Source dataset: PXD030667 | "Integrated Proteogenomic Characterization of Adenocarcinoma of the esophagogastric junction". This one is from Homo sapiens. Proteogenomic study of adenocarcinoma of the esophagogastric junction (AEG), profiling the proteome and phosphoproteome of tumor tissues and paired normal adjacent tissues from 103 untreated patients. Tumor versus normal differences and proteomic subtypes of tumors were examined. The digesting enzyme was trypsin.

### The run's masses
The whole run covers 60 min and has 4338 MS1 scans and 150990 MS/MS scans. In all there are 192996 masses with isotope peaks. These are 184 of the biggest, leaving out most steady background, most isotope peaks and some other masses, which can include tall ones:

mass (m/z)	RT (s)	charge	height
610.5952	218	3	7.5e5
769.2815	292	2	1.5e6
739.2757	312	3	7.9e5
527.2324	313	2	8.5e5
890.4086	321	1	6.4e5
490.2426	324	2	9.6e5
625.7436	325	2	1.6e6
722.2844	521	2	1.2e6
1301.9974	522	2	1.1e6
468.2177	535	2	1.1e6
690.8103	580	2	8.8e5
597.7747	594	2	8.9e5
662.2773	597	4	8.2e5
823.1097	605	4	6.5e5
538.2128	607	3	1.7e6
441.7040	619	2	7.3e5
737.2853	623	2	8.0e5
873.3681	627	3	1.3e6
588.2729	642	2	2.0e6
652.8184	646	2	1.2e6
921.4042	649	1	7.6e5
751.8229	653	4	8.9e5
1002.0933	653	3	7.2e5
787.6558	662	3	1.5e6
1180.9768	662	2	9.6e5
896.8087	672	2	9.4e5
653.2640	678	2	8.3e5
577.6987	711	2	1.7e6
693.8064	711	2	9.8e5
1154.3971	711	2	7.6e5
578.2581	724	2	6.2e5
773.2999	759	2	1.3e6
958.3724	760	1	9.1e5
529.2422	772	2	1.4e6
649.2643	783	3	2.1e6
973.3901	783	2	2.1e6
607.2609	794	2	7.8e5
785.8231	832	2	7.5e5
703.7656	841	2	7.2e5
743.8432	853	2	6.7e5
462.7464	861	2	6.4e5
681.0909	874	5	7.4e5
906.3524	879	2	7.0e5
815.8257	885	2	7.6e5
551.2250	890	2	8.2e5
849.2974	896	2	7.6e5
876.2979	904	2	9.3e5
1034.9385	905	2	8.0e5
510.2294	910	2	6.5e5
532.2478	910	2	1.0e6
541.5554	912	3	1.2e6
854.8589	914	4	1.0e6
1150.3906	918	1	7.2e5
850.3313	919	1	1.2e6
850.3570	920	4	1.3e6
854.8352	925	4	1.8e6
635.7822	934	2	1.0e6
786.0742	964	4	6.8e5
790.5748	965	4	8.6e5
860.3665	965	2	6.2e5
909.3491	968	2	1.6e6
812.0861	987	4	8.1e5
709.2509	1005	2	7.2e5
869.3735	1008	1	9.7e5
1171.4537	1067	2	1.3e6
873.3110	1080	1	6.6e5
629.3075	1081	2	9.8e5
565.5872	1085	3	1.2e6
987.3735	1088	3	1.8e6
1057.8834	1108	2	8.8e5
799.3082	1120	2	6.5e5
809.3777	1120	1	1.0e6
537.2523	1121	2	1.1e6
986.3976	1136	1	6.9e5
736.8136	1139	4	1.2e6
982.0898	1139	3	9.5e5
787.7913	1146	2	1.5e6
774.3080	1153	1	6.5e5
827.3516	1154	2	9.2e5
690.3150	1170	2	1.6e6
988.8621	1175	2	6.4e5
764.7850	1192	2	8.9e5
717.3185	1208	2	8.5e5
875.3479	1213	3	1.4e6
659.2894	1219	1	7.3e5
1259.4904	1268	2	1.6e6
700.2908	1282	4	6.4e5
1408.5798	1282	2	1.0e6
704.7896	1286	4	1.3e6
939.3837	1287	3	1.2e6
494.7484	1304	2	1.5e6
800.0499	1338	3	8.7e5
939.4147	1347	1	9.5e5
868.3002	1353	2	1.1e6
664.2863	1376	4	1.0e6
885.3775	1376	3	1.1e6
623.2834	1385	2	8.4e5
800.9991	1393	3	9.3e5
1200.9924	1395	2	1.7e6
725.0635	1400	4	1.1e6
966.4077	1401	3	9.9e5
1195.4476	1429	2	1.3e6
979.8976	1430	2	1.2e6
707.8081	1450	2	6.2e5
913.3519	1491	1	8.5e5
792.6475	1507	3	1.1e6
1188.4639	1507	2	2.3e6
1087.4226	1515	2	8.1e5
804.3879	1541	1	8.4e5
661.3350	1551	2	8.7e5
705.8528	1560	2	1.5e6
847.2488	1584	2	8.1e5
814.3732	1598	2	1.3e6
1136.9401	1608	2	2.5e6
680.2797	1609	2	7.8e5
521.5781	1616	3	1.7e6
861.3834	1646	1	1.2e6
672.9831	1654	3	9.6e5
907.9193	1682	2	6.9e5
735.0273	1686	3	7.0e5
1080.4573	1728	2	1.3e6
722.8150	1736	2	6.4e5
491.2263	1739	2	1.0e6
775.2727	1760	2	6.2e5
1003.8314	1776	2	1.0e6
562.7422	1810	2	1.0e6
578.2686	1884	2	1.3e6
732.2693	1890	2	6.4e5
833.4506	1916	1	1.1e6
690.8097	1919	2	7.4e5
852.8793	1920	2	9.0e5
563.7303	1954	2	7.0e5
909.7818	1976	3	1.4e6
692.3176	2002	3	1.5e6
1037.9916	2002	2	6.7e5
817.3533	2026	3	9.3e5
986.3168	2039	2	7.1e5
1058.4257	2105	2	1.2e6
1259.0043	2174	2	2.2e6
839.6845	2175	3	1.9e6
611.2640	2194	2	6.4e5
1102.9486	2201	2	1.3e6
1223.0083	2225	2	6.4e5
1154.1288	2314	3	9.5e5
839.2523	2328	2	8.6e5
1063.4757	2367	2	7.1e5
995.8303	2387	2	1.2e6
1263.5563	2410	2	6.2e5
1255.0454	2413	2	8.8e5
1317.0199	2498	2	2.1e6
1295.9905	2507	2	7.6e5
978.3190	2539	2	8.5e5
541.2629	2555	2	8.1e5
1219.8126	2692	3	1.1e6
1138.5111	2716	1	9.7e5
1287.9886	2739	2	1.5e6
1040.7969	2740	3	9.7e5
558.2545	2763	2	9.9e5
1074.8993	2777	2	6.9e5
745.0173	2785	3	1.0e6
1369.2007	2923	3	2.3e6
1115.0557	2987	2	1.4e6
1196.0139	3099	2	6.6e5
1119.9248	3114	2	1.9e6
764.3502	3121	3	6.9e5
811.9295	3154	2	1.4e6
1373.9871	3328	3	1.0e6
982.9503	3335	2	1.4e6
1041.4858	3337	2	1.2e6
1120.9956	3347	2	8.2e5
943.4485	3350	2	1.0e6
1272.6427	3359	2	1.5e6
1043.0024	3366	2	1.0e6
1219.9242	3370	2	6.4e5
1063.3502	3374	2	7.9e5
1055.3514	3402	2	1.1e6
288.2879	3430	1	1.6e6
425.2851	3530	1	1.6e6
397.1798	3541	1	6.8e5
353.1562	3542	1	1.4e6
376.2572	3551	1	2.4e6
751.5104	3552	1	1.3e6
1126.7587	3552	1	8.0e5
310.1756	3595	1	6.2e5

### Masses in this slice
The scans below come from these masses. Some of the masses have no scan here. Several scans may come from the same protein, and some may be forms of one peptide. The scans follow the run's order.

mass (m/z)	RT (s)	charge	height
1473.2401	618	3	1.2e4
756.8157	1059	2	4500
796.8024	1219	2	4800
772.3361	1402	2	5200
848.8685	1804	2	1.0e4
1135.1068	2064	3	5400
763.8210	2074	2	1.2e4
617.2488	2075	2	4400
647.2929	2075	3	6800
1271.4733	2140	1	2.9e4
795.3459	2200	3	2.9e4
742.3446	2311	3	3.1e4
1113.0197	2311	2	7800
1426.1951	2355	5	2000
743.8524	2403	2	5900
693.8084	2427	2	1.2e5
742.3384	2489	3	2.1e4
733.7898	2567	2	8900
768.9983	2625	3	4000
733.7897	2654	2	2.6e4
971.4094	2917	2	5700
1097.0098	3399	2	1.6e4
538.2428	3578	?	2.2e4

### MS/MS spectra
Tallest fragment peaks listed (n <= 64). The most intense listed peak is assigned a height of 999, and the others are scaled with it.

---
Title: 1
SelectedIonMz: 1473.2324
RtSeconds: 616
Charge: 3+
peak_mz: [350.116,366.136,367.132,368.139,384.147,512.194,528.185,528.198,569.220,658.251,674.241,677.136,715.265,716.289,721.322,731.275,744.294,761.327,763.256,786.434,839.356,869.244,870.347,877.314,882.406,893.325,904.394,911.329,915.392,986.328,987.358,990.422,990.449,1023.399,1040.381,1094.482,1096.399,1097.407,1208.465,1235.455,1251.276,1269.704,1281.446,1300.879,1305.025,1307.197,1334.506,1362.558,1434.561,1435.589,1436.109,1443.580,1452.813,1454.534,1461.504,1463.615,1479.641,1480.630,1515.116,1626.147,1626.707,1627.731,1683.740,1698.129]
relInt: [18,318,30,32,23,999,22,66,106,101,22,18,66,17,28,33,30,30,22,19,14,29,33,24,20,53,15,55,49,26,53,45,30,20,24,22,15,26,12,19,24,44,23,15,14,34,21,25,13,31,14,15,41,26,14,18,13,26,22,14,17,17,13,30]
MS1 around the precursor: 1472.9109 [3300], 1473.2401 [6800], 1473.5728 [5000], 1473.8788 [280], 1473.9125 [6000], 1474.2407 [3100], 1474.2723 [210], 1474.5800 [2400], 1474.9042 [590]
Peak assignments: no assignments
Candidate: unknown

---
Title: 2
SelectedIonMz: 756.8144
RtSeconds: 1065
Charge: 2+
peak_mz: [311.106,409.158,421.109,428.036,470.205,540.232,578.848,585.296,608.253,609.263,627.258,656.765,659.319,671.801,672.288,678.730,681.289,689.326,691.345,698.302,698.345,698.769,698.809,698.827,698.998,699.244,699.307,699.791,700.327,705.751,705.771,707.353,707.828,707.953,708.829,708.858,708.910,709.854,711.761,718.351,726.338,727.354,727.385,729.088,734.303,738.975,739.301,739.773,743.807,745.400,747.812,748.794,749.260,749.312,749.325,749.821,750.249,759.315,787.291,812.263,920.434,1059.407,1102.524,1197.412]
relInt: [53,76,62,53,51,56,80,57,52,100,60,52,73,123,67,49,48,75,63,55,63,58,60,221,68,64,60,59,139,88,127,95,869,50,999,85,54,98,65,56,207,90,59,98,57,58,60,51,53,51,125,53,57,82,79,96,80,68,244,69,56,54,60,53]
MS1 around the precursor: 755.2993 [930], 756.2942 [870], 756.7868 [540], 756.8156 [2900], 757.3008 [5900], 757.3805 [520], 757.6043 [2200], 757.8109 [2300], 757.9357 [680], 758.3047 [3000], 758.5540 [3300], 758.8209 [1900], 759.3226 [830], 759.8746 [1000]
Peak assignments: 707.828 is precursor-H3PO4 2+, 787.291 is y7, 726.338 is b7, 747.812 is precursor-H2O 2+, 609.263 is b6-H2O, 689.326 is y7-H3PO4, 698.345 is a7, 540.232 is b5
Candidate: HDSLSSVPSSSS[Phospho]SR
Probability: 15%
Competing matches: HDSLSSVPSS[Phospho]SSSR [15%]; HDSLSSVPSSS[Phospho]SSR [10%]; HDSLSSVPSSSSS[Phospho]R [10%]
Positional isomers that this scan does not fully resolve.
From: Tandem C2 domains nuclear protein (TC2N, Q8N9U0), if the peptide is right

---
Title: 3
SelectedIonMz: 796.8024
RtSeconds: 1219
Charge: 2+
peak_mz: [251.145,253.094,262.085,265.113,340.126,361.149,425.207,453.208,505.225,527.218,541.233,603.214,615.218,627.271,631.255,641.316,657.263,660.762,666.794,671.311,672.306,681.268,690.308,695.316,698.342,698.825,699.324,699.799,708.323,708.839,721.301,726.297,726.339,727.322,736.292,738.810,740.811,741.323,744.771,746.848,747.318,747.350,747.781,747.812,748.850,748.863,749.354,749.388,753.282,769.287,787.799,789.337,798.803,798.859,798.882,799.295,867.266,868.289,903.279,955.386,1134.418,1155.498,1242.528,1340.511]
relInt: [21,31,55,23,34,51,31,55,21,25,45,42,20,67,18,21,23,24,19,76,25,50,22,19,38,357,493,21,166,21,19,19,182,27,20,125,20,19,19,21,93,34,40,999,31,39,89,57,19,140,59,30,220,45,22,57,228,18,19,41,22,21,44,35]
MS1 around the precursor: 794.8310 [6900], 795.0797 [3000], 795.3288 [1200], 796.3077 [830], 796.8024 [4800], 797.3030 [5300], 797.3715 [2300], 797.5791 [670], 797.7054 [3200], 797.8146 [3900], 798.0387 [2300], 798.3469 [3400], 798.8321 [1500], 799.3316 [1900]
Peak assignments: 747.812 is precursor-H3PO4 2+, 867.266 is y7, 726.339 is b7, 708.323 is b7-H2O, 769.287 is y7-H3PO4, 627.271 is b6, 787.799 is precursor-H2O 2+, 453.208 is b4, 1242.528 is y12-H3PO4, 603.214 is y5, 955.386 is y9-H3PO4, 698.342 is a7, 1340.511 is y12, 340.126 is b3, 253.094 is b2, 660.762 is b13-H3PO4 2+, 1155.498 is y11-H3PO4
Candidate: HDSLSSVPS[Phospho]SSS[Phospho]SR
Probability: 25%
Competing matches: HDSLSSVPS[Phospho]SSSS[Phospho]R [25%]; HDSLSSVPS[Phospho]SS[Phospho]SSR [20%]; HDSLSSVPS[Phospho]S[Phospho]SSSR [15%]
Positional isomers that this scan does not fully resolve.
From: Tandem C2 domains nuclear protein (TC2N, Q8N9U0)

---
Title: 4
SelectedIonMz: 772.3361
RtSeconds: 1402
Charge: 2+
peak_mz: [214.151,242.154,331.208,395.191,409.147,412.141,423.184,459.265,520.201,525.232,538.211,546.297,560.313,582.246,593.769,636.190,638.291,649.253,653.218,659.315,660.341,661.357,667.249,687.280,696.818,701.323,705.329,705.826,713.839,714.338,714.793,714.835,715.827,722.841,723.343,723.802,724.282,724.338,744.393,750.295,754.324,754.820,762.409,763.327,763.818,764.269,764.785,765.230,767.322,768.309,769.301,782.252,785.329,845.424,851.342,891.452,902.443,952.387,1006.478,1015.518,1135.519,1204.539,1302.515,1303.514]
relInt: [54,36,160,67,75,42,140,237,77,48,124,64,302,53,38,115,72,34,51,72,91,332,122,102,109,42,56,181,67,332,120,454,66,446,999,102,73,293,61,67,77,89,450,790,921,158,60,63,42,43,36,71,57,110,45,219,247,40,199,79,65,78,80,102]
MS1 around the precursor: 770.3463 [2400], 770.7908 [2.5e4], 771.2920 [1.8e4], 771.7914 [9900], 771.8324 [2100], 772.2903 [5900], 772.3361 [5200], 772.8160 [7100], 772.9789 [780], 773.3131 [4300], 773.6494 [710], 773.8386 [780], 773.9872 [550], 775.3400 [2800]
Peak assignments: 723.343 is precursor-H3PO4 2+, 763.818 is precursor-NH3 2+, 763.327 is precursor-H2O 2+, 762.409 is y7, 661.357 is y6, 560.313 is y5, 459.265 is y4, 891.452 is y8, 1006.478 is y9, 331.208 is y3, 636.190 is b5-NH3, 1303.514 is y11 isotope, 1302.515 is y11, 1204.539 is y11-H3PO4, 409.147 is b3, 659.315 is y12-H3PO4 2+, 782.252 is b6, 1135.519 is y10, 765.230 is b6-NH3, 744.393 is y7-H2O, 785.329 is b7-H3PO4, 214.151 is a2, 653.218 is b5
Candidate: QLS[Phospho]EDETTTQGVR
Probability: 99%
From: NHS-like protein 2 (NHSL2, Q5HYW2)

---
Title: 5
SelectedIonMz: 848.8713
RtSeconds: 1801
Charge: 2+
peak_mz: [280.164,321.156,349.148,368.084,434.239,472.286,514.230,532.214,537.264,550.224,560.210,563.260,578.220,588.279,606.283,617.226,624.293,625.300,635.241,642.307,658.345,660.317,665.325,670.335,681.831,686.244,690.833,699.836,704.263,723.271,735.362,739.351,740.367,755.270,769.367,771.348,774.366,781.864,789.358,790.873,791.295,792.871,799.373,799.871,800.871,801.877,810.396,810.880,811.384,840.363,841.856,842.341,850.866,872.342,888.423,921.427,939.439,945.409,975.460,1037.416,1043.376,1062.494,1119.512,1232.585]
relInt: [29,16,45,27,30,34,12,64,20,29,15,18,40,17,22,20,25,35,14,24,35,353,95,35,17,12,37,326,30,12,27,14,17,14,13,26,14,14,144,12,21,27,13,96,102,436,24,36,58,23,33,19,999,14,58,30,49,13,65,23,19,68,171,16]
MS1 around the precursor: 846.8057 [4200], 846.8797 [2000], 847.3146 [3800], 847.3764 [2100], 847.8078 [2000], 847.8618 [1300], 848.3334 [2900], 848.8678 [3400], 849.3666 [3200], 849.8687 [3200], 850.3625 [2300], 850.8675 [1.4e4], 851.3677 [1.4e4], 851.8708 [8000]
Peak assignments: 660.317 is y6, 699.836 is y14-H3PO4 2+, 1119.512 is y11, 789.358 is y7, 799.871 is precursor-H3PO4 2+, 665.325 is y13 2+, 1062.494 is y10, 975.460 is y9, 888.423 is y8, 939.439 is b10-H3PO4, 578.220 is b5, 704.263 is b7-H2O, 550.224 is a5, 368.084 is b3, 735.362 is y15-H3PO4 2+, 771.348 is y7-H2O, 624.293 is b7-H3PO4, 642.307 is y6-H2O, 810.396 is b9-H3PO4, 1037.416 is b10, 791.295 is b8-H2O, 537.264 is b6-H3PO4, 617.226 is b6-H2O, 563.260 is y5, 1232.585 is y12, 560.210 is b5-H2O, 635.241 is b6
Candidate: EAS[Phospho]PLGSSVEPGTEEK
Probability: 99%
From: NHS-like protein 2 (NHSL2, Q5HYW2)

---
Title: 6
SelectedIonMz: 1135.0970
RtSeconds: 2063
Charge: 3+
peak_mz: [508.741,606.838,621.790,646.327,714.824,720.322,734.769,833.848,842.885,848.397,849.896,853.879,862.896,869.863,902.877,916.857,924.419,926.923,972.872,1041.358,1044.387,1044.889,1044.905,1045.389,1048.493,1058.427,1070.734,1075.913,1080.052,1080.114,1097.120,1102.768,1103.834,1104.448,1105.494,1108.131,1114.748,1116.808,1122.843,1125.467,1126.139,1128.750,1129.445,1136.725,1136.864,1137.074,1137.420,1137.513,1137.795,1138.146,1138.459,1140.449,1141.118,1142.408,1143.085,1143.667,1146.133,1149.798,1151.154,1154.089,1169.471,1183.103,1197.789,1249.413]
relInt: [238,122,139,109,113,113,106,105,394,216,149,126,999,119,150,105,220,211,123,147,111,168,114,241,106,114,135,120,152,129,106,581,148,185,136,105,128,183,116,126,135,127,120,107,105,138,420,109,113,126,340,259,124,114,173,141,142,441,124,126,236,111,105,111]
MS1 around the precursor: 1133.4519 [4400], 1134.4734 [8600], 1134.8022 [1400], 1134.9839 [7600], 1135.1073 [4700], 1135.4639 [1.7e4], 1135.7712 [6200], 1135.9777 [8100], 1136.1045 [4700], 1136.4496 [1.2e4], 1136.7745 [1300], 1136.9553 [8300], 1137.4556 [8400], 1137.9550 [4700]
Peak assignments: no assignments
Candidate: not identified

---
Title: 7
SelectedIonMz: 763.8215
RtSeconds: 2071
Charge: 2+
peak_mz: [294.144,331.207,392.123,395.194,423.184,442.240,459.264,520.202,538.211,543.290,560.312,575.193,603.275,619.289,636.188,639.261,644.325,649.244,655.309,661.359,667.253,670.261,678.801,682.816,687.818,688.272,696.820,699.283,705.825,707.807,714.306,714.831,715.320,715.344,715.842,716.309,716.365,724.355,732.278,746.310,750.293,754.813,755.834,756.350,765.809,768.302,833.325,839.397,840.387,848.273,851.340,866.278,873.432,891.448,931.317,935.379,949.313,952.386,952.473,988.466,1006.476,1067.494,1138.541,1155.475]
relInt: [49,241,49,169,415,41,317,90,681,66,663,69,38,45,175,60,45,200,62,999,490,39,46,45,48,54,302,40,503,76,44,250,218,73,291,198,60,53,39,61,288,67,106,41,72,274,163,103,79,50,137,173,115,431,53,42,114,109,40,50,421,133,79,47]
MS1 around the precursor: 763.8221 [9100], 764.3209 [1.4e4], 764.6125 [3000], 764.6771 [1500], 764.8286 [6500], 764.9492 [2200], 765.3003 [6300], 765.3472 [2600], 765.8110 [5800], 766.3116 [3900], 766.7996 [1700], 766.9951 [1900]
Relative to scan 4, this peptide measures about 17.03 Da lighter. The peaks in common include that scan's y3, y4, y5, y6, y8 and y9. Moved by the same mass: scan 4's b3 to 392.123, b5 to 636.188.
Peak assignments: 661.359 is y6, 538.211 is b5-H3PO4, 560.312 is y5, 667.253 is b6-H3PO4, 891.448 is y8, 1006.476 is y9, 423.184 is b4-H3PO4, 459.264 is y4, 768.302 is b7-H3PO4, 714.831 is precursor-H3PO4 2+, 331.207 is y3, 636.188 is b5, 866.278 is b7, 873.432 is y8-H2O, 949.313 is b8-H2O, 754.813 is precursor-H2O 2+, 543.290 is y5-NH3, 988.466 is y9-H2O, 848.273 is b7-H2O, 294.144 is b3-H3PO4, 392.123 is b3, 1155.475 is b11-H3PO4, 442.240 is y4-NH3
Candidate: [Gln->pyro-Glu]-QLS[Phospho]EDETTTQGVR
Probability: 99%
From: NHS-like protein 2 (NHSL2, Q5HYW2)

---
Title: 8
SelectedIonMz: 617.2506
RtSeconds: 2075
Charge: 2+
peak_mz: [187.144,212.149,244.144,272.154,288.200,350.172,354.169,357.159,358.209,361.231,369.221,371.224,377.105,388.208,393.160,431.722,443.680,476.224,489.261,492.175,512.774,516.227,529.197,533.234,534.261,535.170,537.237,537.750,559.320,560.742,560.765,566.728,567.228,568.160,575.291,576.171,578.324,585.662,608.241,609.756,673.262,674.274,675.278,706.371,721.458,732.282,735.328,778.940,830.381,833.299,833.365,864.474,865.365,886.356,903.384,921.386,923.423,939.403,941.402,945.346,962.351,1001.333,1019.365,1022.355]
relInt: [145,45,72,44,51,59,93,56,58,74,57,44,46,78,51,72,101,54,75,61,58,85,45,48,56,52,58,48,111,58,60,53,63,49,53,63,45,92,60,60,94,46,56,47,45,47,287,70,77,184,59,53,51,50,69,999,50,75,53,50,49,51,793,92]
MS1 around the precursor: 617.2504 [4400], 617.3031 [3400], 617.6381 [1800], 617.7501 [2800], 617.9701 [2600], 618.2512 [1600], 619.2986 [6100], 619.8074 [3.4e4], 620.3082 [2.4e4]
Peak assignments: 921.386 is y8-H3PO4, 1019.365 is y8, 735.328 is y6-H3PO4, 833.299 is y6, 187.144 is a2, 673.262 is y5, 567.228 is y9 2+ isotope, 608.241 is precursor-H2O 2+, 566.728 is y9 2+, 575.291 is y5-H3PO4, 288.200 is y2, 962.351 is y7, 272.154 is b3
Candidate: TIGEC[Carbamidomethyl]SMS[Phospho]LR
Probability: 60%
Competing matches: TIGEC[Carbamidomethyl]S[Phospho]MSLR [35%]
Positional isomers that this scan does not fully resolve.
From: Tandem C2 domains nuclear protein (TC2N, Q8N9U0)

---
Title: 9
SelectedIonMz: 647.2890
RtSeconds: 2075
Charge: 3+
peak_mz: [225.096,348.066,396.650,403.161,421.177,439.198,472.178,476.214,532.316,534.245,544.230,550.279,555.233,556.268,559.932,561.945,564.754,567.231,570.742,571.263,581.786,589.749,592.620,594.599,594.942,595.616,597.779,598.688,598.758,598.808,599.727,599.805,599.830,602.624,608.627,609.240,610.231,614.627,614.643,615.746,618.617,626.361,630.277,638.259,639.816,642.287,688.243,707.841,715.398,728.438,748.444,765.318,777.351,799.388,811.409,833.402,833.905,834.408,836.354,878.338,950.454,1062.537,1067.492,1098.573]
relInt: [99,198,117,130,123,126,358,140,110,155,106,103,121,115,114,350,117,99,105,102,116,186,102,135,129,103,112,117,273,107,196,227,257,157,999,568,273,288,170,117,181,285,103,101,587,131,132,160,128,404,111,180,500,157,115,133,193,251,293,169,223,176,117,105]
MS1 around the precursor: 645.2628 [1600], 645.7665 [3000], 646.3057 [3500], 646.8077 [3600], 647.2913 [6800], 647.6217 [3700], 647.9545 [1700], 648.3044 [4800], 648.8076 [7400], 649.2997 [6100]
Peak assignments: 609.240 is y5, 472.178 is y4, 836.354 is y8, 614.627 is precursor-H3PO4 3+, 765.318 is y7, 1062.537 is y10, 878.338 is b8, 707.841 is y13 2+, 799.388 is y15-NH3 2+
Candidate: S[Phospho]ASSLNHTILAGVHSNDH
Probability: 30%
Competing matches: SAS[Phospho]SLNHTILAGVHSNDH [15%]; SASS[Phospho]LNHTILAGVHSNDH [15%]
Positional isomers that this scan does not fully resolve.
From: Lysophosphatidic acid receptor 1 (LPAR1, Q92633), if the peptide is right

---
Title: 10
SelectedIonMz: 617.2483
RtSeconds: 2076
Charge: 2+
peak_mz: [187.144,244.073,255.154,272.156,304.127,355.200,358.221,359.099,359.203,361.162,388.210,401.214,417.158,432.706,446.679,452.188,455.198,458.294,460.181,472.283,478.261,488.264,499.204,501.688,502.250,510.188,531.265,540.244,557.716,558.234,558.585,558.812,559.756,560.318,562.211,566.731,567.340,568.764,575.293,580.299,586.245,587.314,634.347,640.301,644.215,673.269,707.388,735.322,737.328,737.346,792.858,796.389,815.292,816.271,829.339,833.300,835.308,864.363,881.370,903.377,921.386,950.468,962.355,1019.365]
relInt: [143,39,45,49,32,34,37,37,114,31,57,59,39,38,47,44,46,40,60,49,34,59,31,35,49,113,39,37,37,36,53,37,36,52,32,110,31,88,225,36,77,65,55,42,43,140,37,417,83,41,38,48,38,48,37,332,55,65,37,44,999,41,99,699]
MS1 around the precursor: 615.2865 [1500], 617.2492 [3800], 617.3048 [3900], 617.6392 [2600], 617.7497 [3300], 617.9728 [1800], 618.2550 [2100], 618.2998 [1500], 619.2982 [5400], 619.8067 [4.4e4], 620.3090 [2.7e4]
Peak assignments: 921.386 is y8-H3PO4, 1019.365 is y8, 735.322 is y6-H3PO4, 833.300 is y6, 575.293 is y5-H3PO4, 187.144 is a2, 673.269 is y5, 510.188 is y8 2+, 566.731 is y9 2+, 962.355 is y7, 586.245 is y4, 864.363 is y7-H3PO4, 488.264 is y4-H3PO4, 272.156 is b3, 816.271 is y6-NH3, 455.198 is y3, 417.158 is y6 2+, 815.292 is y6-H2O, 557.716 is y9-H2O 2+
Candidate: TIGEC[Carbamidomethyl]SMS[Phospho]LR
Probability: 99%
From: Tandem C2 domains nuclear protein (TC2N, Q8N9U0)

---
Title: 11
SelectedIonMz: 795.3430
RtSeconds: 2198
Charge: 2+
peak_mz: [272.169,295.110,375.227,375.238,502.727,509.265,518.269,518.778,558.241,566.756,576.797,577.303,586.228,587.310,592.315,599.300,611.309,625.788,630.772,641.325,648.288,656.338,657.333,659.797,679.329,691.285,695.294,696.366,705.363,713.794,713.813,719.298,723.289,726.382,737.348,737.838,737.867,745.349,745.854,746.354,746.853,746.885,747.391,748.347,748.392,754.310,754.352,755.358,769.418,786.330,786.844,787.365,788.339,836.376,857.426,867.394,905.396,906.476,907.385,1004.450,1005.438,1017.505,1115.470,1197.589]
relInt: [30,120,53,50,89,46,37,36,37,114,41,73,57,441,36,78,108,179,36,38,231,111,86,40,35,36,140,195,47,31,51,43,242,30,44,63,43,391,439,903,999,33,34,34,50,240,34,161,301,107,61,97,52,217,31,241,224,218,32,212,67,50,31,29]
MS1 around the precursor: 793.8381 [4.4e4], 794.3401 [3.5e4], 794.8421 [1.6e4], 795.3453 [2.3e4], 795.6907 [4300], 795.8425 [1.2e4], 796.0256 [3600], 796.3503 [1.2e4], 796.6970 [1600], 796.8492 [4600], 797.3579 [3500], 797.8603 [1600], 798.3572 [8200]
Peak assignments: 746.853 is precursor-H3PO4 2+ isotope, 746.354 is precursor-H3PO4 2+, 587.310 is y5, 769.418 is y7-H3PO4, 723.289 is b5, 867.394 is y7, 754.310 is y6, 648.288 is y10 2+, 905.396 is b7-H3PO4, 906.476 is y8-H3PO4, 836.376 is b6, 1004.450 is y8, 695.294 is a5, 295.110 is b2, 566.756 is y9 2+, 656.338 is y6-H3PO4, 786.330 is precursor-H2O 2+, 502.727 is y8 2+, 599.300 is y10-H3PO4 2+, 786.844 is precursor-NH3 2+, 586.228 is b4, 713.813 is y11 2+, 375.238 is y3, 558.241 is y9-NH3 2+, 1115.470 is y9-NH3, 1197.589 is y10-H3PO4
Candidate: YMYQHIS[Phospho]PDLSR
Probability: 99%
From: Tandem C2 domains nuclear protein (TC2N, Q8N9U0)

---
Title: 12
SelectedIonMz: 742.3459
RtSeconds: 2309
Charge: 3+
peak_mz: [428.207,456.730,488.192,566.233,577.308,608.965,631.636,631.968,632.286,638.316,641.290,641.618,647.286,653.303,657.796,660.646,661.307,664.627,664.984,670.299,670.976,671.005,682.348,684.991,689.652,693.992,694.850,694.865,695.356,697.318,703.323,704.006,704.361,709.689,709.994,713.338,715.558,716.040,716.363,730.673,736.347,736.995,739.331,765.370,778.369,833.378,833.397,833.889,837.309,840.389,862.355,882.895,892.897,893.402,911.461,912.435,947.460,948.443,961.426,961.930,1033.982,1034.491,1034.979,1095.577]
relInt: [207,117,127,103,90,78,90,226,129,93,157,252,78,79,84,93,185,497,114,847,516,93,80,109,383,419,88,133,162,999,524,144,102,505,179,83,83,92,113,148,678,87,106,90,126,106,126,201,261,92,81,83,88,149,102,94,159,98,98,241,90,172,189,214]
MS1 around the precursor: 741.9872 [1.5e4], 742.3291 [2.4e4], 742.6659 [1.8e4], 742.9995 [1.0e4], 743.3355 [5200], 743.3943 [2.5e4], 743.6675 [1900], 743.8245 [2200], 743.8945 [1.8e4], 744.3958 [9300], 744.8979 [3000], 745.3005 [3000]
Peak assignments: 697.318 is b7, 736.347 is precursor-H2O 3+, 709.689 is precursor-H3PO4 3+, 837.309 is y7, 1095.577 is b11, 428.207 is b5-H2O, 1034.491 is y19 2+ isotope, 893.402 is b17 2+ isotope, 694.865 is b14 2+, 778.369 is b15 2+, 833.397 is y15 2+, 739.331 is y7-H3PO4, 911.461 is b9, 961.426 is b18 2+, 912.435 is b18-H3PO4 2+, 660.646 is y18 3+, 1033.982 is y19 2+, 892.897 is b17 2+, 657.796 is y12 2+, 713.338 is y20 3+
Candidate: SASSLNHTILAGVHS[Phospho]NDHSVV
Probability: 85%
From: Lysophosphatidic acid receptor 1 (LPAR1, Q92633)

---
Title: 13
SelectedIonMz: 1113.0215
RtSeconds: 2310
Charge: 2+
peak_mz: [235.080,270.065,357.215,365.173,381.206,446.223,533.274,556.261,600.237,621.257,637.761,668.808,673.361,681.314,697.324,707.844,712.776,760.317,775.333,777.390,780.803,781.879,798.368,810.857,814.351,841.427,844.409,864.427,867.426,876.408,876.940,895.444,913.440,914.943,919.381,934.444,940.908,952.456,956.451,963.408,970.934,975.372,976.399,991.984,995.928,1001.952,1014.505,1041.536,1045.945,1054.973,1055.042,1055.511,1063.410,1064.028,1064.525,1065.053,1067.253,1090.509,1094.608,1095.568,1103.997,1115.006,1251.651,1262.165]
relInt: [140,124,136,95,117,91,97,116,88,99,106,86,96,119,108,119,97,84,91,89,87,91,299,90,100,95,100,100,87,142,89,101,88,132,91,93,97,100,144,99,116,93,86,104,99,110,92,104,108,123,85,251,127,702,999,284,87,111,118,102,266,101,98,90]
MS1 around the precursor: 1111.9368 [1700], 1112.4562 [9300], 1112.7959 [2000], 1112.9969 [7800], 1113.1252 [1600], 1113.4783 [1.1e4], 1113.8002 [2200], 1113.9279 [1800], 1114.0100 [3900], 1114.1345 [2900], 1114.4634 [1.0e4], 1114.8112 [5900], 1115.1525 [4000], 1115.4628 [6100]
Peak assignments: 1064.525 is precursor-H3PO4 2+ isotope, 1064.028 is precursor-H3PO4 2+, 798.368 is b8, 1103.997 is precursor-H2O 2+, 556.261 is y5, 697.324 is b7, 1045.945 is b20-NH3 2+, 1095.568 is b11, 995.928 is b19-H2O 2+, 1251.651 is b13, 841.427 is y16-H3PO4 2+, 446.223 is b5
Candidate: SASSLNHTILAGVHS[Phospho]NDHSVV
Probability: 50%
Competing matches: SASSLNHTILAGVHSNDHS[Phospho]VV [40%]
Positional isomers that this scan does not fully resolve.
From: Lysophosphatidic acid receptor 1 (LPAR1, Q92633)

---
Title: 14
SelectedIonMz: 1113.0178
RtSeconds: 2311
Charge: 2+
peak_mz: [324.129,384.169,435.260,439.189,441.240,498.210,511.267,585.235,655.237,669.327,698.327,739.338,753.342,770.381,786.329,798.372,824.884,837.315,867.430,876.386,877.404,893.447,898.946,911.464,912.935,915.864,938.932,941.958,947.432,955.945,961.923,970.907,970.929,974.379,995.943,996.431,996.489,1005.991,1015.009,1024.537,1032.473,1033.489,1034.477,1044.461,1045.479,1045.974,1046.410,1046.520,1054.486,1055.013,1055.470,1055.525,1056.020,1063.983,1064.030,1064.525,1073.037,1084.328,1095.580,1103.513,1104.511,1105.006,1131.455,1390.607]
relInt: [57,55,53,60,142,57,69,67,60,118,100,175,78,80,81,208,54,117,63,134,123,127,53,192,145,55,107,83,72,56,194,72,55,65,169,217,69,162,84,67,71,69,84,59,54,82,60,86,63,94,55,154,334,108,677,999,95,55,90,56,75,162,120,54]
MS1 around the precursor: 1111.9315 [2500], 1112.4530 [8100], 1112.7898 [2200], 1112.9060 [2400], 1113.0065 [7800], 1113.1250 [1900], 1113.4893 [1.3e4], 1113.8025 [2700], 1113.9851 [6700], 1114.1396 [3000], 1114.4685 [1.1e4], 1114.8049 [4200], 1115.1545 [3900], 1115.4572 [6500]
The same neutral mass as scan 12, in a different charge state and at about the same time. Shared peaks include scan 12's b9, b11 and y7.
Peak assignments: 1064.525 is precursor-H3PO4 2+ isotope, 1064.030 is precursor-H3PO4 2+, 996.431 is b19-NH3 2+, 798.372 is b8, 911.464 is b9, 739.338 is y7-H3PO4, 995.943 is b19-H2O 2+, 1105.006 is precursor-NH3 2+ isotope, 441.240 is y4, 876.386 is y8-H3PO4, 893.447 is b9-H2O, 837.315 is y7, 1095.580 is b11, 1045.974 is b20-NH3 2+, 770.381 is a8, 1104.511 is precursor-NH3 2+, 1032.473 is y10-H3PO4, 1024.537 is b10, 974.379 is y8, 1054.486 is b20 2+, 955.945 is b19-H3PO4 2+, 1103.513 is y11-H3PO4, 824.884 is y15-NH3 2+, 1045.479 is b20-H2O 2+
Candidate: SASSLNHTILAGVHS[Phospho]NDHSVV
Probability: 65%
Competing matches: SASSLNHTILAGVHSNDHS[Phospho]VV [25%]
Positional isomers that this scan does not fully resolve.
From: Lysophosphatidic acid receptor 1 (LPAR1, Q92633)

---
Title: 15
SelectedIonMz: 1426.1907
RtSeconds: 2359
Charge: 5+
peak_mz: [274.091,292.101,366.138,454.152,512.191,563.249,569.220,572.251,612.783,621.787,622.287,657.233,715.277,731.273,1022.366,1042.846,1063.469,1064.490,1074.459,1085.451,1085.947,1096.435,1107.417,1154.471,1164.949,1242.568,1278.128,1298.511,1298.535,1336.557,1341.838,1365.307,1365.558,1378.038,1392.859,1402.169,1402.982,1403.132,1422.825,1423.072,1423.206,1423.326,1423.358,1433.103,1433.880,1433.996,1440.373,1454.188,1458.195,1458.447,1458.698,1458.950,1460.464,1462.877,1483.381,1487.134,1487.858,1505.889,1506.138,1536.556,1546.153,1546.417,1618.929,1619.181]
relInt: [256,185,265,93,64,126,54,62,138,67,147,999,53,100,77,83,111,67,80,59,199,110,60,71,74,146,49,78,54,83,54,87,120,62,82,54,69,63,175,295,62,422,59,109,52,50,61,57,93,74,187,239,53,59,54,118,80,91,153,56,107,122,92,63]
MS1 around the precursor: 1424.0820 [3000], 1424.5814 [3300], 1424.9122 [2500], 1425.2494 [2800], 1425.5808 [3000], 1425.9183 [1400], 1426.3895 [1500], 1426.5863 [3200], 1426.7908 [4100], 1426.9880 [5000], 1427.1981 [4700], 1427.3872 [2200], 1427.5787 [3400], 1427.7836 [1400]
Peak assignments: no assignments
Candidate: no reliable match

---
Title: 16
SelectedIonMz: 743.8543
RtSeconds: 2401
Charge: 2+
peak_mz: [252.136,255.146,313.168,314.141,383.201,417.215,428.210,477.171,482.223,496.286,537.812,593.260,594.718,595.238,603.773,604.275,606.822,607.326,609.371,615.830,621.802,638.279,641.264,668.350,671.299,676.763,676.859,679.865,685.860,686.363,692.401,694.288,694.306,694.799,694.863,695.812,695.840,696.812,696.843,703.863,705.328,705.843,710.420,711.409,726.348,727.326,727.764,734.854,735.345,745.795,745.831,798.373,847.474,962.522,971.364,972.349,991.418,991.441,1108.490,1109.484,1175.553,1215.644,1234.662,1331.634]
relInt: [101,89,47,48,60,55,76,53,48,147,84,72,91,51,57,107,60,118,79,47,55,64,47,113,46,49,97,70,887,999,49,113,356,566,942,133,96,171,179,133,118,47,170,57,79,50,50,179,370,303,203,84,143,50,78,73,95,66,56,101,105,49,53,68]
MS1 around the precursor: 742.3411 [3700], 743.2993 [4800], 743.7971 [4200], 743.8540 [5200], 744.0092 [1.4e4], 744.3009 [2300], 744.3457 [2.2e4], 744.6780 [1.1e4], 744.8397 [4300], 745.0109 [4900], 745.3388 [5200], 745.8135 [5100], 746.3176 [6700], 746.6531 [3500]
Peak assignments: 694.863 is precursor-H3PO4 2+, 735.345 is precursor-NH3 2+, 734.854 is precursor-H2O 2+, 710.420 is y7, 496.286 is y5, 847.474 is y8, 1175.553 is b11, 991.418 is b9, 255.146 is y2, 537.812 is y10 2+, 609.371 is y6, 428.210 is b5-H3PO4, 1331.634 is b13, 383.201 is y4, 692.401 is y7-H2O, 615.830 is y12-H3PO4 2+
Candidate: SASS[Phospho]LNHTILAGVH
Probability: 65%
Competing matches: SAS[Phospho]SLNHTILAGVH [25%]; S[Phospho]ASSLNHTILAGVH [5%]
Positional isomers that this scan does not fully resolve.
From: Lysophosphatidic acid receptor 1 (LPAR1, Q92633)

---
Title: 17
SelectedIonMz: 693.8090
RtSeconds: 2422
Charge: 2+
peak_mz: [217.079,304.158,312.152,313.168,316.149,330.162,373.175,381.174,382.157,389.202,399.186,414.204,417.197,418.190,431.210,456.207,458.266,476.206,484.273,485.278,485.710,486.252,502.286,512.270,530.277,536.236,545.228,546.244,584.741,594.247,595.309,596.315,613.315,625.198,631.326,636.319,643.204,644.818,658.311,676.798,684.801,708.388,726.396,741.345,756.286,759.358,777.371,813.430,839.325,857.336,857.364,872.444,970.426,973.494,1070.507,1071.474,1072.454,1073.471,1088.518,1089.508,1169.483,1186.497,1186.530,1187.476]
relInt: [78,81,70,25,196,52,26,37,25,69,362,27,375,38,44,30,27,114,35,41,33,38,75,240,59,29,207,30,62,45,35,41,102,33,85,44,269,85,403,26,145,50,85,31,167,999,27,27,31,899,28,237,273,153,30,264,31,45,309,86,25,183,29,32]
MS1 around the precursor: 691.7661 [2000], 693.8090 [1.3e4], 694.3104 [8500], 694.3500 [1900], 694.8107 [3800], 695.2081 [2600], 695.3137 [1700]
Peak assignments: 759.358 is y7-H3PO4, 857.336 is y7, 658.311 is y6-H3PO4, 417.197 is b4, 399.186 is b4-H2O, 1088.518 is y10-H3PO4, 970.426 is y8, 643.204 is y5, 1071.474 is y9, 512.270 is b5-H2O, 872.444 is y8-H3PO4, 545.228 is y5-H3PO4, 316.149 is b3, 1186.497 is y10, 756.286 is y6, 973.494 is y9-H3PO4, 684.801 is precursor-H2O 2+, 476.206 is y4, 613.315 is b6-H2O, 726.396 is b7-H2O, 631.326 is b6, 644.818 is precursor-H3PO4 2+, 304.158 is y2, 217.079 is internal DT, 502.286 is a5, 312.152 is internal LDT-H2O, 389.202 is a4, 584.741 is y10-H2O 2+, 530.277 is b5, 330.162 is internal LDT, 431.210 is internal DTIT, 485.710 is y8 2+, 625.198 is y5-H2O, 839.325 is y7-H2O, 536.236 is y9 2+, 813.430 is b8-H3PO4, 1169.483 is y10-NH3
Candidate: SLDTITLS[Phospho]GDER
Probability: 99%
From: Tandem C2 domains nuclear protein (TC2N, Q8N9U0)

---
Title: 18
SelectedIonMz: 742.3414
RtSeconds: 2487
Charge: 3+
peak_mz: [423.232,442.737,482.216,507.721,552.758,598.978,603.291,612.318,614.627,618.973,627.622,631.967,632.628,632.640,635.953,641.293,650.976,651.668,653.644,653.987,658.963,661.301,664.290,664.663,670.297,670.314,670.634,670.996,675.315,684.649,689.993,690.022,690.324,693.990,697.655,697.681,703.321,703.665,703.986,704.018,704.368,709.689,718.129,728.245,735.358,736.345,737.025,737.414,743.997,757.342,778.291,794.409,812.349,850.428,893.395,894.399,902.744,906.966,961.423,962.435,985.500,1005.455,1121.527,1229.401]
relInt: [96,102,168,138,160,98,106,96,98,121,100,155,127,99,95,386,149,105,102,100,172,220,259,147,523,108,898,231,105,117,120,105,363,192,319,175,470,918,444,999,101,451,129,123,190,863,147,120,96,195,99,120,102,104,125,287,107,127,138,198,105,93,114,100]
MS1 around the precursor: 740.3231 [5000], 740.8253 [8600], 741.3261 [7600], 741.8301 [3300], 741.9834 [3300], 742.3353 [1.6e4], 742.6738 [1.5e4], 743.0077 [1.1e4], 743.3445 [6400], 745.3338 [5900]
Peak assignments: 736.345 is precursor-H2O 3+, 709.689 is precursor-H3PO4 3+, 894.399 is y8, 757.342 is y7, 552.758 is b10 2+, 961.423 is b18 2+, 906.966 is y17 2+, 1121.527 is y11, 670.314 is y6, 985.500 is y19-NH3 2+, 850.428 is y16 2+, 423.232 is y4-H2O
Candidate: S[Phospho]ASSLNHTILAGVHSNDHSVV
Probability: 60%
Competing matches: SAS[Phospho]SLNHTILAGVHSNDHSVV [15%]; SASS[Phospho]LNHTILAGVHSNDHSVV [15%]
Positional isomers that this scan does not fully resolve.
From: Lysophosphatidic acid receptor 1 (LPAR1, Q92633)

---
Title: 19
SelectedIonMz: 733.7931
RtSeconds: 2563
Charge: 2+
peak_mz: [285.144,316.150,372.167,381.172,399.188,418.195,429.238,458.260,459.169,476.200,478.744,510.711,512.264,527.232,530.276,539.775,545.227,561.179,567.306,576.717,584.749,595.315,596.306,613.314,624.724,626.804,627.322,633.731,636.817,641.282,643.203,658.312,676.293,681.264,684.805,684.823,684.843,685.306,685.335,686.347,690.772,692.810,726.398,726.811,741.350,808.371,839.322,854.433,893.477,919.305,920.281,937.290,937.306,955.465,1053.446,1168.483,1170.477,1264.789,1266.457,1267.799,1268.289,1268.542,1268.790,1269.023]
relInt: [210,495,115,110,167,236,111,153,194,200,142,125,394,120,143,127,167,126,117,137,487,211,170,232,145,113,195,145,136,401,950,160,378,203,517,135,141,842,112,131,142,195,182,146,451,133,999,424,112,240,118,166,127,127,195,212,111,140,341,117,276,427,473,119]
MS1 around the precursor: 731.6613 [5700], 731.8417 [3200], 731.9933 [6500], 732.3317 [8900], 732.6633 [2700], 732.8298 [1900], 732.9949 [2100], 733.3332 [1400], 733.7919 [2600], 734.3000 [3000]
Compared with scan 17, the neutral mass is about 79.97 Da heavier. Recurring here: that scan's b3, b5, y4 and y5. Moved by the same mass: that scan's y7 to 937.306, y10 to 1266.457.
Peak assignments: 839.322 is y7-H3PO4, 643.203 is y5, 685.306 is precursor-H3PO4 2+ isotope, 684.805 is precursor-H3PO4 2+, 316.150 is b3, 584.749 is y10-H3PO4 2+, 641.282 is y11-H3PO4 2+, 512.264 is b5-H2O, 1266.457 is y10, 919.305 is y7-H2O, 613.314 is b6-H3PO4, 1168.483 is y10-H3PO4, 681.264 is y11-H2O 2+, 476.200 is y4, 1053.446 is y9-H3PO4, 726.398 is b7-H3PO4, 399.188 is b4-H2O, 545.227 is y5-H3PO4, 658.312 is y6-H3PO4, 624.724 is y10-H2O 2+, 633.731 is y10 2+, 530.276 is b5, 937.306 is y7, 527.232 is y9-H3PO4 2+, 920.281 is y7-NH3
Candidate: SLDTIT[Phospho]LS[Phospho]GDER
Probability: 98%
From: Tandem C2 domains nuclear protein (TC2N, Q8N9U0)

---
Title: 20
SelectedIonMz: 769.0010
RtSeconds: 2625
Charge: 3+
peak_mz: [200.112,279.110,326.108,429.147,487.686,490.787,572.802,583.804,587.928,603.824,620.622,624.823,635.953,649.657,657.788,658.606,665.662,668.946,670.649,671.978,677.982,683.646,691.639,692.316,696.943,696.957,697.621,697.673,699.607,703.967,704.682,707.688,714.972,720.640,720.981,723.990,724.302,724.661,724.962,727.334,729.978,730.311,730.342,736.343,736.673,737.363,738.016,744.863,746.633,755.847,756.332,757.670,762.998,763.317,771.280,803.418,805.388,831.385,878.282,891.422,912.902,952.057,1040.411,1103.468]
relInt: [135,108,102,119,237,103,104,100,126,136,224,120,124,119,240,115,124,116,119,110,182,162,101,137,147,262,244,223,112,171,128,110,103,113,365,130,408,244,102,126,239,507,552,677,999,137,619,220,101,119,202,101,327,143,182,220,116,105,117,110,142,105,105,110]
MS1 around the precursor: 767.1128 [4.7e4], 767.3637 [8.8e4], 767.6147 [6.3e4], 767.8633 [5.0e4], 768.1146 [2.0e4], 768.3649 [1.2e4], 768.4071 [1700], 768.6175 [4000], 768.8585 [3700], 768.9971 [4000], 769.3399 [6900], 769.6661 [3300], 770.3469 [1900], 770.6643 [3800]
Peak assignments: 736.673 is precursor-H3PO4 3+ isotope, 736.343 is precursor-H3PO4 3+, 762.998 is precursor-H2O 3+, 657.788 is y12 2+, 487.686 is y8 2+, 763.317 is precursor-NH3 3+, 755.847 is y14-H2O 2+
Candidate: S[Phospho]ASSLNHTILAGVHS[Phospho]NDHSVV
Probability: 10%
Competing matches: SASSLNHTILAGVHS[Phospho]NDHS[Phospho]VV [10%]; SASSLNHT[Phospho]ILAGVHS[Phospho]NDHSVV [5%]; S[Phospho]ASSLNHTILAGVHSNDHS[Phospho]VV [5%]
Positional isomers that this scan does not fully resolve.
From: Lysophosphatidic acid receptor 1 (LPAR1, Q92633), if the peptide is right

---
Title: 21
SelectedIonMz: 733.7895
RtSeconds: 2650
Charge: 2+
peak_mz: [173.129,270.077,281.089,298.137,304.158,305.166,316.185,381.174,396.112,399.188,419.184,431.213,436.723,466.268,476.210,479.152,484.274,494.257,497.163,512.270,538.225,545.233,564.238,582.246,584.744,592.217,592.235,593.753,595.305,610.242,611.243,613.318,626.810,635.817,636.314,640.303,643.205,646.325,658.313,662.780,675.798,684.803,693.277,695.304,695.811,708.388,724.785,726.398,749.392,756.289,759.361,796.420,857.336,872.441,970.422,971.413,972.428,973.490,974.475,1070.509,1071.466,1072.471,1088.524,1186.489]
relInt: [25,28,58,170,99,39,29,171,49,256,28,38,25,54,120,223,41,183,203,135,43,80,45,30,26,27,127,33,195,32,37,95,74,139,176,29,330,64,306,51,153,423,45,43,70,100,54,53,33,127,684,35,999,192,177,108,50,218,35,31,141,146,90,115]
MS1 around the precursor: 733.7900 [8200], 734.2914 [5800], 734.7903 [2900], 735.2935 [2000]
Compared with scan 17, the neutral mass is about 79.96 Da heavier. Recurring here: that scan's y2, y4, y5, y6, y7, y8, y9 and y10. Shifted by that mass: scan 17's b3 to 396.112, b4 to 497.163, b5 to 610.242.
Peak assignments: 857.336 is y7, 759.361 is y7-H3PO4, 684.803 is precursor-H3PO4 2+, 643.205 is y5, 658.313 is y6-H3PO4, 399.188 is b4-H3PO4, 479.152 is b4-H2O, 973.490 is y9-H3PO4, 497.163 is b4, 872.441 is y8-H3PO4, 970.422 is y8, 298.137 is b3-H3PO4, 1072.471 is y9 isotope, 1071.466 is y9, 512.270 is b5-H3PO4, 592.235 is b5-H2O, 756.289 is y6, 476.210 is y4, 1186.489 is y10, 304.158 is y2, 613.318 is b6-H3PO4, 1088.524 is y10-H3PO4, 545.233 is y5-H3PO4, 281.089 is b2, 724.785 is precursor-H2O 2+, 726.398 is b7-H3PO4, 396.112 is b3, 693.277 is b6-H2O, 431.213 is internal DTIT, 593.753 is y10 2+, 610.242 is b5, 316.185 is internal TIT, 419.184 is y3, 584.744 is y10-H2O 2+, 436.723 is y8-H3PO4 2+
Candidate: S[Phospho]LDTITLS[Phospho]GDER
Probability: 99%
From: Tandem C2 domains nuclear protein (TC2N, Q8N9U0)

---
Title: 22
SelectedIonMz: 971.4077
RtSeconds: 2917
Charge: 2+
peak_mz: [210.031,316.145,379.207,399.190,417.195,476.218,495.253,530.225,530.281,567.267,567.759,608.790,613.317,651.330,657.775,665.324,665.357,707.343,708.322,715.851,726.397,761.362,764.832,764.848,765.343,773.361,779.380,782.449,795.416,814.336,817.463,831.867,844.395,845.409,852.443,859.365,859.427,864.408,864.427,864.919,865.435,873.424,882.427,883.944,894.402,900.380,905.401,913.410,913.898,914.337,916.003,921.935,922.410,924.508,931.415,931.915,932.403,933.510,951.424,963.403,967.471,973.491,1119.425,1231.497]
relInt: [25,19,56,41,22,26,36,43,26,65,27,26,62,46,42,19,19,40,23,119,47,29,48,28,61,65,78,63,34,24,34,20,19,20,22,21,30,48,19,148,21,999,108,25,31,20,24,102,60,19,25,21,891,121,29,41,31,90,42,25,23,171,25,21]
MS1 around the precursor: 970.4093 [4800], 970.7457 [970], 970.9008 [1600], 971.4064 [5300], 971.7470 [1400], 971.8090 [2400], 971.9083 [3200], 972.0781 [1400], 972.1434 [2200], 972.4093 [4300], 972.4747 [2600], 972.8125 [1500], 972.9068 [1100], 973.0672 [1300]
Compared with scan 19, this peptide measures about 475.23 Da heavier. Shared peaks include scan 19's b3 and b5. Moved by the same mass: that scan's y4 to 951.424 (y8 here).
Peak assignments: 922.410 is precursor-H3PO4 2+, 779.380 is y6, 567.267 is y10-H3PO4 2+, 613.317 is b6-H3PO4, 379.207 is y3, 726.397 is b7-H3PO4, 951.424 is y8, 657.775 is y11-H3PO4 2+, 399.190 is b4-H2O, 894.402 is y7, 761.362 is y6-H2O, 764.848 is y13-H3PO4 2+, 476.218 is y8 2+, 530.281 is b5, 417.195 is b4, 1231.497 is y10, 316.145 is b3
Candidate: SLDTIT[Phospho]LS[Phospho]GDERDFGR
Probability: 99%
From: Tandem C2 domains nuclear protein (TC2N, Q8N9U0)

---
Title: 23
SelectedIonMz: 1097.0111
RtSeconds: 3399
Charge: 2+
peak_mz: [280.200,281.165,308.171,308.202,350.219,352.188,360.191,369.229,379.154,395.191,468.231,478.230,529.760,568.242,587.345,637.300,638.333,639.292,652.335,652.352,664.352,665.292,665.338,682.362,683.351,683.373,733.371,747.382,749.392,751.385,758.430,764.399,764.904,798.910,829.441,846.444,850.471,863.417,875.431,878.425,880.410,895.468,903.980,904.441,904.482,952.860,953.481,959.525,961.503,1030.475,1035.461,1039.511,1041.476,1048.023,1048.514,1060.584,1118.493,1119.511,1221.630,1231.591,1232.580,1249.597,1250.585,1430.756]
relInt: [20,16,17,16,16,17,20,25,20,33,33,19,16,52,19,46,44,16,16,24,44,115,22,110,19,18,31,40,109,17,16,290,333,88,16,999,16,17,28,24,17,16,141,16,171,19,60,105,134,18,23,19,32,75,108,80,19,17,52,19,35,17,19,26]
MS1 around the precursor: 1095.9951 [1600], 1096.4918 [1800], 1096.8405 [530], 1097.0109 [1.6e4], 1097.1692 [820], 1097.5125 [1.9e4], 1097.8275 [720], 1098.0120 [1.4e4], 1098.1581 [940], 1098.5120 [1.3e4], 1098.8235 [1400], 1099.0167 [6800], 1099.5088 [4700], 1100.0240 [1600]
Peak assignments: 846.444 is y8, 764.904 is y14 2+ isotope, 764.399 is y14 2+, 904.482 is y17-H3PO4 2+ isotope, 903.980 is y17-H3PO4 2+, 961.503 is y18-H3PO4 2+, 665.292 is b6-H3PO4, 682.362 is internal PPLC[Carbamidomethyl]TL, 749.392 is y7, 959.525 is y9, 798.910 is y15-H3PO4 2+, 1060.584 is y10, 1048.023 is precursor-H3PO4 2+, 568.242 is b5-H3PO4, 875.431 is b8-H3PO4, 1430.756 is y13, 369.229 is y3, 1035.461 is b9-H3PO4, 478.230 is internal PPGPE, 1249.597 is b11-H3PO4, 652.335 is y6, 904.441 is y16 2+
Candidate: [Acetyl]-MDPLS[Phospho]PPLC[Carbamidomethyl]TLPPGPEPPR
Probability: 99%
From: Protein PAXX (PAXX, Q9BUH6)

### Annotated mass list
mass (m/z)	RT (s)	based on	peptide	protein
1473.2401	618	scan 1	no label	-
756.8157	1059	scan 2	HDSLSSVPSSSS[Phospho]SR (only a guess)	TC2N, if the peptide is right
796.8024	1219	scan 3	HDSLSSVPS[Phospho]SSS[Phospho]SR (site uncertain)	TC2N
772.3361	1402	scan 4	QLS[Phospho]EDETTTQGVR	NHSL2
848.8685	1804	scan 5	EAS[Phospho]PLGSSVEPGTEEK	NHSL2
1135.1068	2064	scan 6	no label	-
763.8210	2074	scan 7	[Gln->pyro-Glu]-QLS[Phospho]EDETTTQGVR	NHSL2
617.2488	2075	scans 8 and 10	TIGEC[Carbamidomethyl]SMS[Phospho]LR	TC2N
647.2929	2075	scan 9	S[Phospho]ASSLNHTILAGVHSNDH (only a guess)	LPAR1, if the peptide is right
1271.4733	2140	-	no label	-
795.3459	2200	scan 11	YMYQHIS[Phospho]PDLSR	TC2N
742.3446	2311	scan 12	SASSLNHTILAGVHS[Phospho]NDHSVV	LPAR1
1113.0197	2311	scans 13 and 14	SASSLNHTILAGVHS[Phospho]NDHSVV (site uncertain)	LPAR1
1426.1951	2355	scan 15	no label	-
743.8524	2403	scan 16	SASS[Phospho]LNHTILAGVH (site uncertain)	LPAR1
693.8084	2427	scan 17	SLDTITLS[Phospho]GDER	TC2N
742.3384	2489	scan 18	S[Phospho]ASSLNHTILAGVHSNDHSVV (site uncertain)	LPAR1
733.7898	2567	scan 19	SLDTIT[Phospho]LS[Phospho]GDER	TC2N
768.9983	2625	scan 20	S[Phospho]ASSLNHTILAGVHS[Phospho]NDHSVV (only a guess)	LPAR1, if the peptide is right
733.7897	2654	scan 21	S[Phospho]LDTITLS[Phospho]GDER	TC2N
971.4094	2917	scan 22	SLDTIT[Phospho]LS[Phospho]GDERDFGR	TC2N
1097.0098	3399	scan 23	[Acetyl]-MDPLS[Phospho]PPLC[Carbamidomethyl]TLPPGPEPPR	PAXX
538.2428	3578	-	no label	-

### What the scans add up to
- Scans 3, 8, 10, 11, 17, 19, 21 and 22: 5 peptides of Tandem C2 domains nuclear protein (TC2N, Q8N9U0). These scans cover residues 131-142, 189-202, 211-226 and 320-329 of its 490 residues. Scan 2 may belong here too.
- Scans 4, 5 and 7: 2 peptides of NHS-like protein 2 (NHSL2, Q5HYW2). These scans cover residues 193-205 and 1070-1085 of its 1225 residues.
- Scans 12, 13, 14, 16 and 18: 2 peptides of Lysophosphatidic acid receptor 1 (LPAR1, Q92633). These scans cover residues 344-364 of its 364 residues. Scans 9 and 20 may belong here too.